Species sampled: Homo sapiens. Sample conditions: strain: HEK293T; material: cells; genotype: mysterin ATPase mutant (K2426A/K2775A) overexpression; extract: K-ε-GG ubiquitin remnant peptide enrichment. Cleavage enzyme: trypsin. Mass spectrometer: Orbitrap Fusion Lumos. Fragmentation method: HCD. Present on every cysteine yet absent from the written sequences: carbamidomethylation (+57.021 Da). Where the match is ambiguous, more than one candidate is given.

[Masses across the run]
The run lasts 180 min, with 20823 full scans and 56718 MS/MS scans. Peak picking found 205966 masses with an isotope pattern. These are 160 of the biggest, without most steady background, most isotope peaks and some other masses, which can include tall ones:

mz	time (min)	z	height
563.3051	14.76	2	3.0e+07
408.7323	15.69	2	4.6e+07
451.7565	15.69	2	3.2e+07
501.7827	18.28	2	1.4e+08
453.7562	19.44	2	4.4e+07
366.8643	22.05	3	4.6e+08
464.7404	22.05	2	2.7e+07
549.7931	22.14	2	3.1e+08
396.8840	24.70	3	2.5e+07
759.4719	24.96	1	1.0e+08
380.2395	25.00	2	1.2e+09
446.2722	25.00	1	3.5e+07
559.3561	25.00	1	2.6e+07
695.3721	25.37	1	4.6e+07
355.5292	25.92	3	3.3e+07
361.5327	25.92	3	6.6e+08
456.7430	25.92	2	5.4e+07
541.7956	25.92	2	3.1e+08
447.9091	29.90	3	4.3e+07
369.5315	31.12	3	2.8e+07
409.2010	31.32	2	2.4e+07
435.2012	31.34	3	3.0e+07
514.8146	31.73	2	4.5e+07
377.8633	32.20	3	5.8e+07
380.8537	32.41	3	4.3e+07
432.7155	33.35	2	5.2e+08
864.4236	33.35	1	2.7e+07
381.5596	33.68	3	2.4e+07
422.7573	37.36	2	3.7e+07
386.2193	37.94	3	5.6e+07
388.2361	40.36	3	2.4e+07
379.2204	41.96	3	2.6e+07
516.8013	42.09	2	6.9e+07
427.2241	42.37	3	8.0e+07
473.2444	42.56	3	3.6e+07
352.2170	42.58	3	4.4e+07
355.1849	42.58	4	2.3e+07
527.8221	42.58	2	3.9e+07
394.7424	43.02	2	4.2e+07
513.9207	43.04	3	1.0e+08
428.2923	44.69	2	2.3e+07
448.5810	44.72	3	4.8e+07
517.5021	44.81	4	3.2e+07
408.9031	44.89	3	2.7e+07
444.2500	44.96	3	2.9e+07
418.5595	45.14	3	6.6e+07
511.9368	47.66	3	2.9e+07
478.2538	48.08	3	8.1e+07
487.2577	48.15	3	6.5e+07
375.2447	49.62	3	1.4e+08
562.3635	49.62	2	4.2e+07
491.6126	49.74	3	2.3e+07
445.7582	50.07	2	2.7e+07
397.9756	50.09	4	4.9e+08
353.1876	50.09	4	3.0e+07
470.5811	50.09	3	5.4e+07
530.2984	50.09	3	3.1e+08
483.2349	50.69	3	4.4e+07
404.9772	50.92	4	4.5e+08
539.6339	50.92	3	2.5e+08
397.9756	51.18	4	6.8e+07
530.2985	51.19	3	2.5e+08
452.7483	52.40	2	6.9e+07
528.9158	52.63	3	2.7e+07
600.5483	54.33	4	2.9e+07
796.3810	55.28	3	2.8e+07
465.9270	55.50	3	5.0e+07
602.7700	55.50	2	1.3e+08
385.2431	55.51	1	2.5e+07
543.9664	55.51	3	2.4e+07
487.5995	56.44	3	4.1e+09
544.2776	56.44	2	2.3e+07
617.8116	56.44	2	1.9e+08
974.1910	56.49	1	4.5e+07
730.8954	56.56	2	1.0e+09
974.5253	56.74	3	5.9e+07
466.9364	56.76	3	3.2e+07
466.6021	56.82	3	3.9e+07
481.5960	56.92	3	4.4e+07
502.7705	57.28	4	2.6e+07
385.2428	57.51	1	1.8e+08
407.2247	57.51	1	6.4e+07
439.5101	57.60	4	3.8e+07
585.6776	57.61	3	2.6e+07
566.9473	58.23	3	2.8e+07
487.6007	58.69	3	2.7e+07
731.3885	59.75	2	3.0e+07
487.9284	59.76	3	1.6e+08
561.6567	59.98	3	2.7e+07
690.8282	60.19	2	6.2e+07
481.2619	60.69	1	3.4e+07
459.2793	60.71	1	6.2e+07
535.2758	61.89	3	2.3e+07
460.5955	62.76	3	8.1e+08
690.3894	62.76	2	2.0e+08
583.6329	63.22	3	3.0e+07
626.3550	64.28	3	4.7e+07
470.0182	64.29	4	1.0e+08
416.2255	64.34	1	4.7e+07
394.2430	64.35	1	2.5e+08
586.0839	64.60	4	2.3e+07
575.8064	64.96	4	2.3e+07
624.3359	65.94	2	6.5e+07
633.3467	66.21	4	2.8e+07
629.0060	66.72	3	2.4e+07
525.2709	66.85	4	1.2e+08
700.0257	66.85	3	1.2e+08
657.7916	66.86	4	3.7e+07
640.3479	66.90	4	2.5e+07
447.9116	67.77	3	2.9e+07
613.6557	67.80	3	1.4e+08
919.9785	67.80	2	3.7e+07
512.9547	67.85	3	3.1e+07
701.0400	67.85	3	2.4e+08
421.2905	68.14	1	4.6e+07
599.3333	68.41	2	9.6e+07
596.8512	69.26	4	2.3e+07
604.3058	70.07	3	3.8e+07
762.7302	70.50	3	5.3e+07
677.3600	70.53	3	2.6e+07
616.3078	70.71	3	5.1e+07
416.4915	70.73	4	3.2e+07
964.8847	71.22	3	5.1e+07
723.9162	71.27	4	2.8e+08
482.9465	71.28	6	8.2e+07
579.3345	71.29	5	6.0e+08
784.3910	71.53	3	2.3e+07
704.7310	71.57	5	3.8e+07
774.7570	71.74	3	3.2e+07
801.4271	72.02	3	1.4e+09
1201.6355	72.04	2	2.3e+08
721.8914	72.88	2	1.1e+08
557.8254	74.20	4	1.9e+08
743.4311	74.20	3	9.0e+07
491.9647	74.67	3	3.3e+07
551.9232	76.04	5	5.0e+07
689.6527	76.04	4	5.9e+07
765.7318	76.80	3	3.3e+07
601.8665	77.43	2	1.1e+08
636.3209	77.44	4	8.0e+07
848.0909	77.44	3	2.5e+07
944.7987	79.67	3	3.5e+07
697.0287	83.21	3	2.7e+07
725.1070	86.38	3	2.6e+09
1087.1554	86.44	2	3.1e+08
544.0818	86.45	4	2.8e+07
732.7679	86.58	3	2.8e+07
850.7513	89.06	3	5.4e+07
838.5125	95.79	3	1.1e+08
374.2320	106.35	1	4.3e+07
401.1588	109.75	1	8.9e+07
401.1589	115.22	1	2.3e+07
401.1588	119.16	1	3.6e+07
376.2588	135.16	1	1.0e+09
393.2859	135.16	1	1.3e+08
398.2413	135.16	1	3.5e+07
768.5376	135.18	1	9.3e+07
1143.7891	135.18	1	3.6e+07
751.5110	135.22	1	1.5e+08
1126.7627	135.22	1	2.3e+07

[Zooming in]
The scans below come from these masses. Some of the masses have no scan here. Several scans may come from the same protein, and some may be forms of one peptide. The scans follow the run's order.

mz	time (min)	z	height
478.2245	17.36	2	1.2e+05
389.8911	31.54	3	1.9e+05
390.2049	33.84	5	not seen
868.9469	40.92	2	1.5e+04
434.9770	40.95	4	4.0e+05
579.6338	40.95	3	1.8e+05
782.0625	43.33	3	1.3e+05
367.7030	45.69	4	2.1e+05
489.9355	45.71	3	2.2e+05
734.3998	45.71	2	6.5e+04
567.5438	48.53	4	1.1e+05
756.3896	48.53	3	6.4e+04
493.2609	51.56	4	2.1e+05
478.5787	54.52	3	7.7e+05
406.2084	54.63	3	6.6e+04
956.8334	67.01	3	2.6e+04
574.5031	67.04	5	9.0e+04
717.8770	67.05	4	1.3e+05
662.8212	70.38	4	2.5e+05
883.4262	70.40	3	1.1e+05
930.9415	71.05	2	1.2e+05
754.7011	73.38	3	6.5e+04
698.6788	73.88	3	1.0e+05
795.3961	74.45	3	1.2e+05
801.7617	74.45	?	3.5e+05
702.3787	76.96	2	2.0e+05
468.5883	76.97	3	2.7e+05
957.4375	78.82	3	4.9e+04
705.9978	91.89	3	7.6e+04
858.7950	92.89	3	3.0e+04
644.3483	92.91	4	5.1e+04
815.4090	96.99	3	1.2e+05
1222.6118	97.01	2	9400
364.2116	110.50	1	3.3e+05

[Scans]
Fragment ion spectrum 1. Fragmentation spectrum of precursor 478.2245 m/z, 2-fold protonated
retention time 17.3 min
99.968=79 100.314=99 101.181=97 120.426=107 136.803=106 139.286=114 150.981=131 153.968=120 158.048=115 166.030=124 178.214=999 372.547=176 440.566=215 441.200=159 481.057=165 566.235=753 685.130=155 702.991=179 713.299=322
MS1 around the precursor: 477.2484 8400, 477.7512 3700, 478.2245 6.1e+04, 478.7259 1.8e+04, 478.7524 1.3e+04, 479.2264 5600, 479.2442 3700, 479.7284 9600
Peak labels: y5+ at 713.299 | b5+ at 566.235 | y7-NH3++ at 441.200
Candidates, best first:
1. GKGCYNTR (35%)
Protein: ATP-dependent RNA helicase DDX1 (DDX1, Q92499), if the peptide is right

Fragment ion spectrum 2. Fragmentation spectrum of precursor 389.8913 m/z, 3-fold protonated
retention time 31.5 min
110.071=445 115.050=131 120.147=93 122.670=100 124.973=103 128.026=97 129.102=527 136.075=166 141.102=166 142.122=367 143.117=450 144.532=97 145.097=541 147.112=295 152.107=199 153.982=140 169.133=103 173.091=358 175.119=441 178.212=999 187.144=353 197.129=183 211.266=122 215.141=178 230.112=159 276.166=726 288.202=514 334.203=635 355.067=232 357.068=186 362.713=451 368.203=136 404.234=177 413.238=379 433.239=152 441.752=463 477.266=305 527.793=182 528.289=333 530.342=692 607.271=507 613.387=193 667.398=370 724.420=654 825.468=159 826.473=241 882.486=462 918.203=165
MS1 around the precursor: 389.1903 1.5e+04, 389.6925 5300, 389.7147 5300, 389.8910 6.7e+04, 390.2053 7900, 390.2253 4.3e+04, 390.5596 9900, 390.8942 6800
Peak labels: y1+ at 175.119 | y2+ at 288.202 | y3+ at 530.342 | y4+ at 667.398 | y4++ at 334.203 | y5+ at 724.420 | y5++ at 362.713 | y6+ at 825.468 | y6++ at 413.238 | y7+ at 882.486 | y7++ at 441.752 | y8++ at 477.266 | y9++ at 527.793 | b2+ at 215.141 | y6-H2O++ at 404.234 | y7-NH3++ at 433.239 | b2-H2O+ at 197.129 | a2+ at 187.144 | int. TA-CO at 145.097 | int. TA at 173.091 | int. TAG at 230.112 | immonium H at 110.071
Candidates, best first:
1. LTAGTGHK[GG]LR (99%)
Protein: Nuclear pore complex protein Nup160 (NUP160, Q12769)

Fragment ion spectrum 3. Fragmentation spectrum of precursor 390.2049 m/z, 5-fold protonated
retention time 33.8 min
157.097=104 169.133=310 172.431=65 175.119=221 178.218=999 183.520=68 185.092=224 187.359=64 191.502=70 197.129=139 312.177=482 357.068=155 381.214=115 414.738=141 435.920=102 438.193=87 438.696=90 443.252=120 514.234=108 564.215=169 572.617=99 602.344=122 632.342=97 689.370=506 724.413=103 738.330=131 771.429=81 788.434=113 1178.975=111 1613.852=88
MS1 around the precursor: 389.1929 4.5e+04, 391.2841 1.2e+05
Peak labels: y1+ at 175.119 | y2+ at 312.177 | y4+ at 514.234 | y6+ at 738.330 | y7++ at 438.193 | y7++ M+1 at 438.696
Candidates, best first:
1. K[GG]LPKGTVSFHSHSDHR (55%)
2. KLPK[GG]GTVSFHSHSDHR (30%)
The site of the modification is ambiguous.
Protein: Cold shock domain-containing protein E1 (CSDE1, O75534)

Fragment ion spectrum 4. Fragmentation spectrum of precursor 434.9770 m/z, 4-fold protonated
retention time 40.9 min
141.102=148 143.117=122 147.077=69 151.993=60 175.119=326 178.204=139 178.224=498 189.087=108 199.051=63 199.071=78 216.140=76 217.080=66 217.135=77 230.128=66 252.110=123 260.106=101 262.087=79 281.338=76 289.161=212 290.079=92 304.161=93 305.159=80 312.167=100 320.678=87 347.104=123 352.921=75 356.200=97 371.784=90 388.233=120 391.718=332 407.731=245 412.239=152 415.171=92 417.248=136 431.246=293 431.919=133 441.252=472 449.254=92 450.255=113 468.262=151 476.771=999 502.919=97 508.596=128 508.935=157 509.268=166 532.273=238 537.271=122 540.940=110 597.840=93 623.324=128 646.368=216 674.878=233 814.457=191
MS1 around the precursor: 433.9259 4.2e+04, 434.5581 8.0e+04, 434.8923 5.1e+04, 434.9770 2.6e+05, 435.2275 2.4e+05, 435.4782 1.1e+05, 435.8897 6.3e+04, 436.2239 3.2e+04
Peak labels: y1+ at 175.119 | y5++ at 320.678 | y6++ at 356.200 | y7++ at 391.718 | y8++ at 441.252 | y9++ at 476.771 | y10++ at 597.840 | y11++ at 646.368 | y11+++ at 431.246 | y12++ at 674.878 | y12+++ at 450.255 | b2+ at 260.106 | y5-NH3+ at 623.324 | y5-NH3++ at 312.167 | y9-NH3++ at 468.262 | int. CE-CO at 262.087 | int. CE at 290.079 | int. CEG at 347.104
Candidates, best first:
1. VCEGPK[GG]AVAAPRPDR (99%)
Protein: Cold shock domain-containing protein E1 (CSDE1, O75534)

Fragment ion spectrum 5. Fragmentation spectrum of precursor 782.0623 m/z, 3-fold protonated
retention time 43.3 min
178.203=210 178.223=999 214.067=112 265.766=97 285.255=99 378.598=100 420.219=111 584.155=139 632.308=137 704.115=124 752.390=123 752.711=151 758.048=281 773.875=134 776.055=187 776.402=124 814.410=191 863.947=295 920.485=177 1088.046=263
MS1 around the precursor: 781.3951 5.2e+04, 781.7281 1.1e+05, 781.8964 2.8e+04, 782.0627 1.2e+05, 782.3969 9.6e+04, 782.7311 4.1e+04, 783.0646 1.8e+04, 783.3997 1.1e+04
Peak labels: y14++ at 814.410 | y15++ at 863.947 | y16++ at 920.485 | y19++ at 1088.046 | y20+++ at 758.048 | prec-NH3+++ at 776.055
Candidates, best first:
1. APDGYIVK[GG]SQHSGNAQVTQTK via the M+1 peak (40%)
2. APDGYIVKSQHSGNAQVTQTK[GG] via the M+1 peak (20%)
The site of the modification is ambiguous.
Protein: ATP-dependent RNA helicase DDX1 (DDX1, Q92499), if the peptide is right

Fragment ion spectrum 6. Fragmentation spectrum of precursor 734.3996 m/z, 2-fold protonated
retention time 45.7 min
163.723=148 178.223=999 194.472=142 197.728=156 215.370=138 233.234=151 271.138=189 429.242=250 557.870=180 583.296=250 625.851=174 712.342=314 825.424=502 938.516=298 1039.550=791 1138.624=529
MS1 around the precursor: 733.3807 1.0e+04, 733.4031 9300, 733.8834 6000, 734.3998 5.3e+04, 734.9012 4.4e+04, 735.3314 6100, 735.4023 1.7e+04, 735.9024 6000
Peak labels: y5+ at 583.296 | y6+ at 712.342 | y7+ at 825.424 | y8+ at 938.516 | y9+ at 1039.550 | y10+ at 1138.624 | b3+ at 429.242
Candidates, best first:
1. SK[GG]VTLLEGDHVR (99%)
Protein: Cold shock domain-containing protein E1 (CSDE1, O75534)

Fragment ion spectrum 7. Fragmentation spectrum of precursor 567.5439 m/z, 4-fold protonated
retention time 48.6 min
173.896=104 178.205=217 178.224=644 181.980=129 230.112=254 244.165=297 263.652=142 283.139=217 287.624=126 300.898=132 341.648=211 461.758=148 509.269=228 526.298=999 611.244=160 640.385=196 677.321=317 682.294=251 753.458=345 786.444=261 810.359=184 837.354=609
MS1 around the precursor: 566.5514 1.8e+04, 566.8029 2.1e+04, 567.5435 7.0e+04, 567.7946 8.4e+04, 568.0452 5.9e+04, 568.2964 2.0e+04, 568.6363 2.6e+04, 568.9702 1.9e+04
Peak labels: y2+ at 244.165 | y5+ at 526.298 | y5++ at 263.652 | y7+ at 786.444 | b6+ at 611.244 | b7+ at 682.294 | b7++ at 341.648 | b8+ at 810.359 | y5-NH3+ at 509.269 | int. TQ at 230.112 | int. PNA at 283.139
Candidates, best first:
1. SQHSGNAQVTQTK[GG]FLPNAPK (90%)
Protein: ATP-dependent RNA helicase DDX1 (DDX1, Q92499)

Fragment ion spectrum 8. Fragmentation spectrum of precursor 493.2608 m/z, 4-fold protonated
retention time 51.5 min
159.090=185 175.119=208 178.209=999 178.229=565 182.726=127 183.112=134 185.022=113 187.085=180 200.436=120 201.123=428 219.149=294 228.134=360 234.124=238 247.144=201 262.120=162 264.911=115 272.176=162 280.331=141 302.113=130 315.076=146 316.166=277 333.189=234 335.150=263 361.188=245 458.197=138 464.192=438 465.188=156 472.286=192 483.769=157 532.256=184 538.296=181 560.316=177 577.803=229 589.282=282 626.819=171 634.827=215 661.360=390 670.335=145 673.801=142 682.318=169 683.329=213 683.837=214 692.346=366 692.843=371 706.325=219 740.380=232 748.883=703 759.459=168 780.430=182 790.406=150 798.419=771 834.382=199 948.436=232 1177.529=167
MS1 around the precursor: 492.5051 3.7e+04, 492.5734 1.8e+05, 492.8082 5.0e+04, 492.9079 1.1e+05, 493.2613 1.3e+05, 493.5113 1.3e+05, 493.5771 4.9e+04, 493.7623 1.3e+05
Peak labels: y1+ at 175.119 | y3+ at 333.189 | y6+ at 560.316 | y7+ at 661.360 | y8+ at 798.419 | y10++ at 577.803 | y11++ at 634.827 | y12++ at 692.346 | y13++ at 748.883 | b2+ at 228.134 | y3-NH3+ at 316.166 | y12-H2O++ at 683.329 | y12-NH3++ at 683.837 | y13-NH3++ at 740.380 | int. NFV at 361.188 | y12++ M+1 at 692.843
Candidates, best first:
1. INFVIDNNK[GG]HTGAVSAR (99%)
Protein: Cold shock domain-containing protein E1 (CSDE1, O75534)

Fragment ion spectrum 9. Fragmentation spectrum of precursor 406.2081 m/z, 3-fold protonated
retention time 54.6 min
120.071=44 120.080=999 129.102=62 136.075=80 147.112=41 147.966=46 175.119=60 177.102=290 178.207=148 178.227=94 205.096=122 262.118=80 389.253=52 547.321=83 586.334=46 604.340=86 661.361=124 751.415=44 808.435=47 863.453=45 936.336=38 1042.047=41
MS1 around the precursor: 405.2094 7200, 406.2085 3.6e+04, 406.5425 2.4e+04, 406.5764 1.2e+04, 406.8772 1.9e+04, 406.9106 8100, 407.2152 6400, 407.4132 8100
Peak labels: y1+ at 147.112 | y2+ at 389.253 | y4+ at 547.321 | y5+ at 604.340 | y6+ at 661.361 | y7+ at 808.435 | b2+ at 205.096 | y1-H2O+ at 129.102 | y5-H2O+ at 586.334 | a2+ at 177.102 | int. GFG at 262.118 | immonium F at 120.080
Candidates, best first:
1. FGFGFGGTGK[GG]K (98%)
Protein: ATP-dependent RNA helicase DDX1 (DDX1, Q92499)

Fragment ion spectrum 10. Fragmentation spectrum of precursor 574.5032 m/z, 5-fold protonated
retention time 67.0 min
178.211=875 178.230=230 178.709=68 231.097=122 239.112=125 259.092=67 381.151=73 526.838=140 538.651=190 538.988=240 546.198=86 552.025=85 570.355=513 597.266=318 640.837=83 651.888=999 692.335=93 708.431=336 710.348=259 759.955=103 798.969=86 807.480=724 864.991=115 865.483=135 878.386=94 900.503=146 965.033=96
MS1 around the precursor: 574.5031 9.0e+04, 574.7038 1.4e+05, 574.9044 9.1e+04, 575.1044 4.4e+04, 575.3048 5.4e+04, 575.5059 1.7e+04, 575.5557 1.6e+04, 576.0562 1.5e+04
Peak labels: y8++ at 526.838 | y9++ at 570.355 | y10++ at 651.888 | y11++ at 708.431 | y13++ at 807.480 | y13+++ at 538.651 | y14++ at 864.991 | y15++ at 900.503 | y16++ at 965.033 | b2+ at 239.112 | b6+ at 597.266 | b7+ at 710.348 | y13-NH3++ at 798.969 | b7-H2O+ at 692.335 | int. TE at 231.097 | int. EE at 259.092 | y13+++ M+1 at 538.988
Candidates, best first:
1. THSVN[Deamidated]GITEEADPTIYSGK[GG]VIRPLR (90%)
Protein: Cold shock domain-containing protein E1 (CSDE1, O75534)

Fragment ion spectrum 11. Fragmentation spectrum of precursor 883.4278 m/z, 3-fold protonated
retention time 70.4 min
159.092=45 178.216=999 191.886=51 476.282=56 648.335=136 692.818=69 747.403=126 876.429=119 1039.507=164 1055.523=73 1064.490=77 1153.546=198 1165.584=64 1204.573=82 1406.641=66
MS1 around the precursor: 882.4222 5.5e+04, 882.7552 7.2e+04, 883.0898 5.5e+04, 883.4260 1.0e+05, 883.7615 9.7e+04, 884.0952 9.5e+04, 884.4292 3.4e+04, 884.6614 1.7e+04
Peak labels: y3+ at 476.282 | y5+ at 648.335 | y6+ at 747.403 | y7+ at 876.429 | y8+ at 1039.507 | y9+ at 1153.546
Candidates, best first:
1. ATVECVKDQFGFINYEVGDSK[GG]K (85%)
Protein: Cold shock domain-containing protein E1 (CSDE1, O75534)

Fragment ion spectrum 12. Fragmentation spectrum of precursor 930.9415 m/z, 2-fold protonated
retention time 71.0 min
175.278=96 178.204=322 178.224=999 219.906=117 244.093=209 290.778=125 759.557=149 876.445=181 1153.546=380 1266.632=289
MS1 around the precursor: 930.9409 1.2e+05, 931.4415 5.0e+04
Peak labels: y7+ at 876.445 | y9+ at 1153.546 | y10+ at 1266.632 | b2+ at 244.093
Candidates, best first:
1. DQFGFINYEVGDSK[GG]K (75%)
2. DQFGFINYEVGDSKK[GG] (10%)
The site of the modification is ambiguous.
Protein: Cold shock domain-containing protein E1 (CSDE1, O75534)

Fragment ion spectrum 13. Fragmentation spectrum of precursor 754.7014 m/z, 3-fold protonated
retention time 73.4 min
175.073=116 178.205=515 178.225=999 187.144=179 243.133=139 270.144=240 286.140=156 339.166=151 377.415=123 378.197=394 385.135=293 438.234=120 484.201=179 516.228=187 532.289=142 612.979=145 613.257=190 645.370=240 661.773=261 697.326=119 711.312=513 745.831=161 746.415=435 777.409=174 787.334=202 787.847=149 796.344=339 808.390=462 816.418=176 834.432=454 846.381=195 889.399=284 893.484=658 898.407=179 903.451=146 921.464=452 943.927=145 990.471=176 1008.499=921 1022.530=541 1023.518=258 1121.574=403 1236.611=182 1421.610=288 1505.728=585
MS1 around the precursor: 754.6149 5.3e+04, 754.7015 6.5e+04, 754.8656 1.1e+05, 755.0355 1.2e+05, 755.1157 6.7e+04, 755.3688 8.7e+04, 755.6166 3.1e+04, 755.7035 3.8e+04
Peak labels: y3+ at 532.289 | y4+ at 645.370 | y5+ at 746.415 | y6+ at 893.484 | y7+ at 1022.530 | y8+ at 1121.574 | y9+ at 1236.611 | y12+ at 1505.728 | b3+ at 286.140 | b5+ at 516.228 | y6-H2O++ at 438.234 | y13-H2O++ at 808.390 | int. PGDD at 385.135 | int. PGDDV at 484.201
Candidates, best first:
1. GDLETLQPGDDVEFTIK[GG]DR (99%)
Protein: Cold shock domain-containing protein E1 (CSDE1, O75534)

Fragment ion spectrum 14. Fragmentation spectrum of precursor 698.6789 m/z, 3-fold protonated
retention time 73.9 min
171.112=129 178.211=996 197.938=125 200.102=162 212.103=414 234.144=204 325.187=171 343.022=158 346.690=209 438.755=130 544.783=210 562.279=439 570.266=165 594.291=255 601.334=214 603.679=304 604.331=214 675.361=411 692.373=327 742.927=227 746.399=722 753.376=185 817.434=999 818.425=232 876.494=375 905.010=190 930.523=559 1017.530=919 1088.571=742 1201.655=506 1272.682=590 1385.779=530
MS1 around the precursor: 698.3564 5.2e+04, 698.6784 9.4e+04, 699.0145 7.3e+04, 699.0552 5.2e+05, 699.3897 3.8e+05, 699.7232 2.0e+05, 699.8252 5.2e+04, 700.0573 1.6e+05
Peak labels: y4+ at 562.279 | y5+ at 675.361 | y6+ at 746.399 | y7+ at 817.434 | y8+ at 930.523 | b2+ at 171.112
Candidates, best first:
1. GLEK[GG]QGNCYLAALNCLR (90%)
Protein: Nuclear pore complex protein Nup160 (NUP160, Q12769)

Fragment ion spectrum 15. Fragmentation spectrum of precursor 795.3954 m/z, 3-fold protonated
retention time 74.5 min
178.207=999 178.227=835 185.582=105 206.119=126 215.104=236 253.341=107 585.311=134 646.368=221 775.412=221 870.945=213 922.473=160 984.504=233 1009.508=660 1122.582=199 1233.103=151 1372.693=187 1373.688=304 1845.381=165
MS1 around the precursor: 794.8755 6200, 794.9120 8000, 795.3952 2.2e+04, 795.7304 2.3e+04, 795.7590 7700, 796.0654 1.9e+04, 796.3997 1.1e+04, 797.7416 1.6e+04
Peak labels: y5+ at 646.368 | y6+ at 775.412 | y7+ at 922.473 | y8+ at 1009.508 | y9+ at 1122.582 | y11+ at 1372.693 | y15++ at 870.945 | b2+ at 215.104 | y11+ M+1 at 1373.688
Candidates, best first:
1. VDVGGSEPASLSYLSFEGATK[GG]R (90%)
Protein: Exosome complex component RRP40 (EXOSC3, Q9NQT5)

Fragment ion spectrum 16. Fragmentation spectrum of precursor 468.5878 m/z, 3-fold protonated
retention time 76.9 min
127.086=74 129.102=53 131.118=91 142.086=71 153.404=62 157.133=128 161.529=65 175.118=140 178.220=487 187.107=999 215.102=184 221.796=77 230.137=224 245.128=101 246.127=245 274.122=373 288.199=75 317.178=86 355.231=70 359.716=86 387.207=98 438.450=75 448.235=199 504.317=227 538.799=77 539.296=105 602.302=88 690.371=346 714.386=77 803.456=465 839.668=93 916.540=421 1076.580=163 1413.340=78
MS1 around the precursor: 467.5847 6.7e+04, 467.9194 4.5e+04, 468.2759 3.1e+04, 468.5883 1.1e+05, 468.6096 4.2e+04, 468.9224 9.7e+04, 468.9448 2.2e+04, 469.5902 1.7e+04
Peak labels: y1+ at 175.118 | y2+ at 288.199 | y3+ at 448.235 | y4+ at 690.371 | y5+ at 803.456 | y6+ at 916.540 | y7+ at 1076.580 | y7++ at 538.799 | b2+ at 215.102 | b6+ at 714.386 | a2+ at 187.107 | int. IC-CO at 246.127 | int. IC at 274.122 | int. ICL at 387.207
Candidates, best first:
1. DVICLIK[GG]CLR (99%)
Protein: Nuclear pore complex protein Nup160 (NUP160, Q12769)

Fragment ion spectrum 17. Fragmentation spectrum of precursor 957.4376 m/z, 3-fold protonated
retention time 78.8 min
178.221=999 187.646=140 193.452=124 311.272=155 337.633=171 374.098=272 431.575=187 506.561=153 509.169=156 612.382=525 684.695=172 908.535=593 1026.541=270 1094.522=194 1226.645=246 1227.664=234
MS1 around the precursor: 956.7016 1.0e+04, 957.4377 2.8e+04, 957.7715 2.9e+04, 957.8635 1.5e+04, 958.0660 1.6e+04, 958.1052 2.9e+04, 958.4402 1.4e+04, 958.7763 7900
Peak labels: y5+ at 612.382 | y8+ at 908.535 | y11+ at 1226.645 | b3-H2O+ at 374.098
Candidates, best first:
1. EM[Oxidation]DYETEVEMEK[GG]GFNPAQPLNIR (45%)
2. EMDYETEVEM[Oxidation]EK[GG]GFNPAQPLNIR (10%)
The site of the modification is ambiguous.
Protein: Nuclear pore complex protein Nup160 (NUP160, Q12769), if the peptide is right

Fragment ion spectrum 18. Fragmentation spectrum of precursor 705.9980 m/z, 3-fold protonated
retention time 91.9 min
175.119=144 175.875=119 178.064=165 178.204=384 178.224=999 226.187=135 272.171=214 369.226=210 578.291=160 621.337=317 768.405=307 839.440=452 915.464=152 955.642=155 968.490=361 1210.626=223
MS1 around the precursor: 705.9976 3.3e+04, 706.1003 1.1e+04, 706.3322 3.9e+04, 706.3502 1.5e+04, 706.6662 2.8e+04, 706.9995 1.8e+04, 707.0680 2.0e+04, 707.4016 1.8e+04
Peak labels: y1+ at 175.119 | y5+ at 621.337 | y6+ at 768.405 | y7+ at 839.440 | y8+ at 968.490 | y9+ at 1210.626
Candidates, best first:
1. CQGVVCAMK[GG]EAFGFIER (90%)
Protein: Cold shock domain-containing protein E1 (CSDE1, O75534)

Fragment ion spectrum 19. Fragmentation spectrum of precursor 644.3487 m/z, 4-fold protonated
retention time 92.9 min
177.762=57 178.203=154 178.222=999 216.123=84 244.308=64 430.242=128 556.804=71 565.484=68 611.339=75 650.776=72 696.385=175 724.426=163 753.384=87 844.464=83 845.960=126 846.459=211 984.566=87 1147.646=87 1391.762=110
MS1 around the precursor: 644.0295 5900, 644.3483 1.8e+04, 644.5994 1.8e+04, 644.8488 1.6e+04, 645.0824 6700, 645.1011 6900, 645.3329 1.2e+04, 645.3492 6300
Peak labels: y4+ at 611.339 | y5+ at 724.426 | y8+ at 1147.646 | y10+ at 1391.762 | y10++ at 696.385 | y13++ at 845.960 | b7-H2O+ at 753.384 | y13++ M+1 at 846.459
Candidates, best first:
1. QLLAEESLPTTPFYFILGK[GG]HR (90%)
Protein: WD repeat-containing protein 75 (WDR75, Q8IWA0)

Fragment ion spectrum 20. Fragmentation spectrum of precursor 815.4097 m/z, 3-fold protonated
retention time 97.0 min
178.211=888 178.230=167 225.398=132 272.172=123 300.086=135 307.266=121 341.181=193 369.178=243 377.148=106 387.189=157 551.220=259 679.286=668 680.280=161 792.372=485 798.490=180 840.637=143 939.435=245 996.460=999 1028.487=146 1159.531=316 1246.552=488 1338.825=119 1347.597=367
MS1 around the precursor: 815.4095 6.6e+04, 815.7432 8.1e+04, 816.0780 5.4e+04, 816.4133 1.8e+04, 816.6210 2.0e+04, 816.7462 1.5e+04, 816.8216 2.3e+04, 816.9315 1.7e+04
Peak labels: y4+ at 551.220 | y5+ at 679.286 | y6+ at 792.372 | y7+ at 939.435 | y8+ at 996.460 | y9+ at 1159.531 | y10+ at 1246.552 | y11+ at 1347.597 | b4+ at 387.189 | b4-H2O+ at 369.178
Candidates, best first:
1. ETGVIEK[GG]LLTSYGFIQCSER (90%)
Protein: Cold shock domain-containing protein E1 (CSDE1, O75534)

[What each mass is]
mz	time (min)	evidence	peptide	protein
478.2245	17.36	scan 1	GKGCYNTR (only a guess)	DDX1, if the peptide is right
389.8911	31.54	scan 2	LTAGTGHK[GG]LR	NUP160
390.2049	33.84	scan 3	K[GG]LPKGTVSFHSHSDHR (site uncertain)	CSDE1
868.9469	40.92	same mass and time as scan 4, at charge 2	VCEGPK[GG]AVAAPRPDR	CSDE1
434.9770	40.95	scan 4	VCEGPK[GG]AVAAPRPDR	CSDE1
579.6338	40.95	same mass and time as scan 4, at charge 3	VCEGPK[GG]AVAAPRPDR	CSDE1
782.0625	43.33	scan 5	APDGYIVK[GG]SQHSGNAQVTQTK via the M+1 peak (only a guess)	DDX1, if the peptide is right
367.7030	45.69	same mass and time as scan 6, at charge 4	SK[GG]VTLLEGDHVR	CSDE1
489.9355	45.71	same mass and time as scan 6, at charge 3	SK[GG]VTLLEGDHVR	CSDE1
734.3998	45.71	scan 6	SK[GG]VTLLEGDHVR	CSDE1
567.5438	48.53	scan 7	SQHSGNAQVTQTK[GG]FLPNAPK	DDX1
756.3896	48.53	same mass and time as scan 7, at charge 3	SQHSGNAQVTQTK[GG]FLPNAPK	DDX1
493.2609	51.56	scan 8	INFVIDNNK[GG]HTGAVSAR	CSDE1
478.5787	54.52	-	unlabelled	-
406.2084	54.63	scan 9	FGFGFGGTGK[GG]K	DDX1
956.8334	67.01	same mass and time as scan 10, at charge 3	THSVN[Deamidated]GITEEADPTIYSGK[GG]VIRPLR	CSDE1
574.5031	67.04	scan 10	THSVN[Deamidated]GITEEADPTIYSGK[GG]VIRPLR	CSDE1
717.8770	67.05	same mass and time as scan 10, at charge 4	THSVN[Deamidated]GITEEADPTIYSGK[GG]VIRPLR	CSDE1
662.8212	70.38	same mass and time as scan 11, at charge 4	ATVECVKDQFGFINYEVGDSK[GG]K	CSDE1
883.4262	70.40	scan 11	ATVECVKDQFGFINYEVGDSK[GG]K	CSDE1
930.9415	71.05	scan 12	DQFGFINYEVGDSK[GG]K (site uncertain)	CSDE1
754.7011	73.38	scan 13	GDLETLQPGDDVEFTIK[GG]DR	CSDE1
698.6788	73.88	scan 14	GLEK[GG]QGNCYLAALNCLR	NUP160
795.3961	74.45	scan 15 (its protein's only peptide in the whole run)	VDVGGSEPASLSYLSFEGATK[GG]R	EXOSC3 (rests on one peptide)
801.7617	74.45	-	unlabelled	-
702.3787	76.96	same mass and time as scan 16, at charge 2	DVICLIK[GG]CLR	NUP160
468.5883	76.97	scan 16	DVICLIK[GG]CLR	NUP160
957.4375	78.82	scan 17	EM[Oxidation]DYETEVEMEK[GG]GFNPAQPLNIR (only a guess)	NUP160, if the peptide is right
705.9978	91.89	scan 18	CQGVVCAMK[GG]EAFGFIER	CSDE1
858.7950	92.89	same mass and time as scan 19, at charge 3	QLLAEESLPTTPFYFILGK[GG]HR	WDR75
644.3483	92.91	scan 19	QLLAEESLPTTPFYFILGK[GG]HR	WDR75
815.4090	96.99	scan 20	ETGVIEK[GG]LLTSYGFIQCSER	CSDE1
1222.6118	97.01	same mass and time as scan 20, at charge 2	ETGVIEK[GG]LLTSYGFIQCSER	CSDE1
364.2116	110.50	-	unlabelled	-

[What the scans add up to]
- Scans 2, 14 and 16: 3 peptides of Nuclear pore complex protein Nup160 (NUP160, Q12769). These scans cover residues 336-345, 602-611 and 1117-1133 of its 1436 residues. Scan 17 may belong here too.
- Scans 3, 4, 6, 8, 10, 11, 12, 13, 18 and 20: 10 peptides of Cold shock domain-containing protein E1 (CSDE1, O75534). These scans cover residues 26-45, 158-174, 186-202, 218-236, 306-317, 412-427, 582-606, 676-697 and 738-752 of its 798 residues.
- Scans 7 and 9: 2 peptides of ATP-dependent RNA helicase DDX1 (DDX1, Q92499). These scans cover residues 163-173 and 269-288 of its 740 residues. Scans 1 and 5 may belong here too.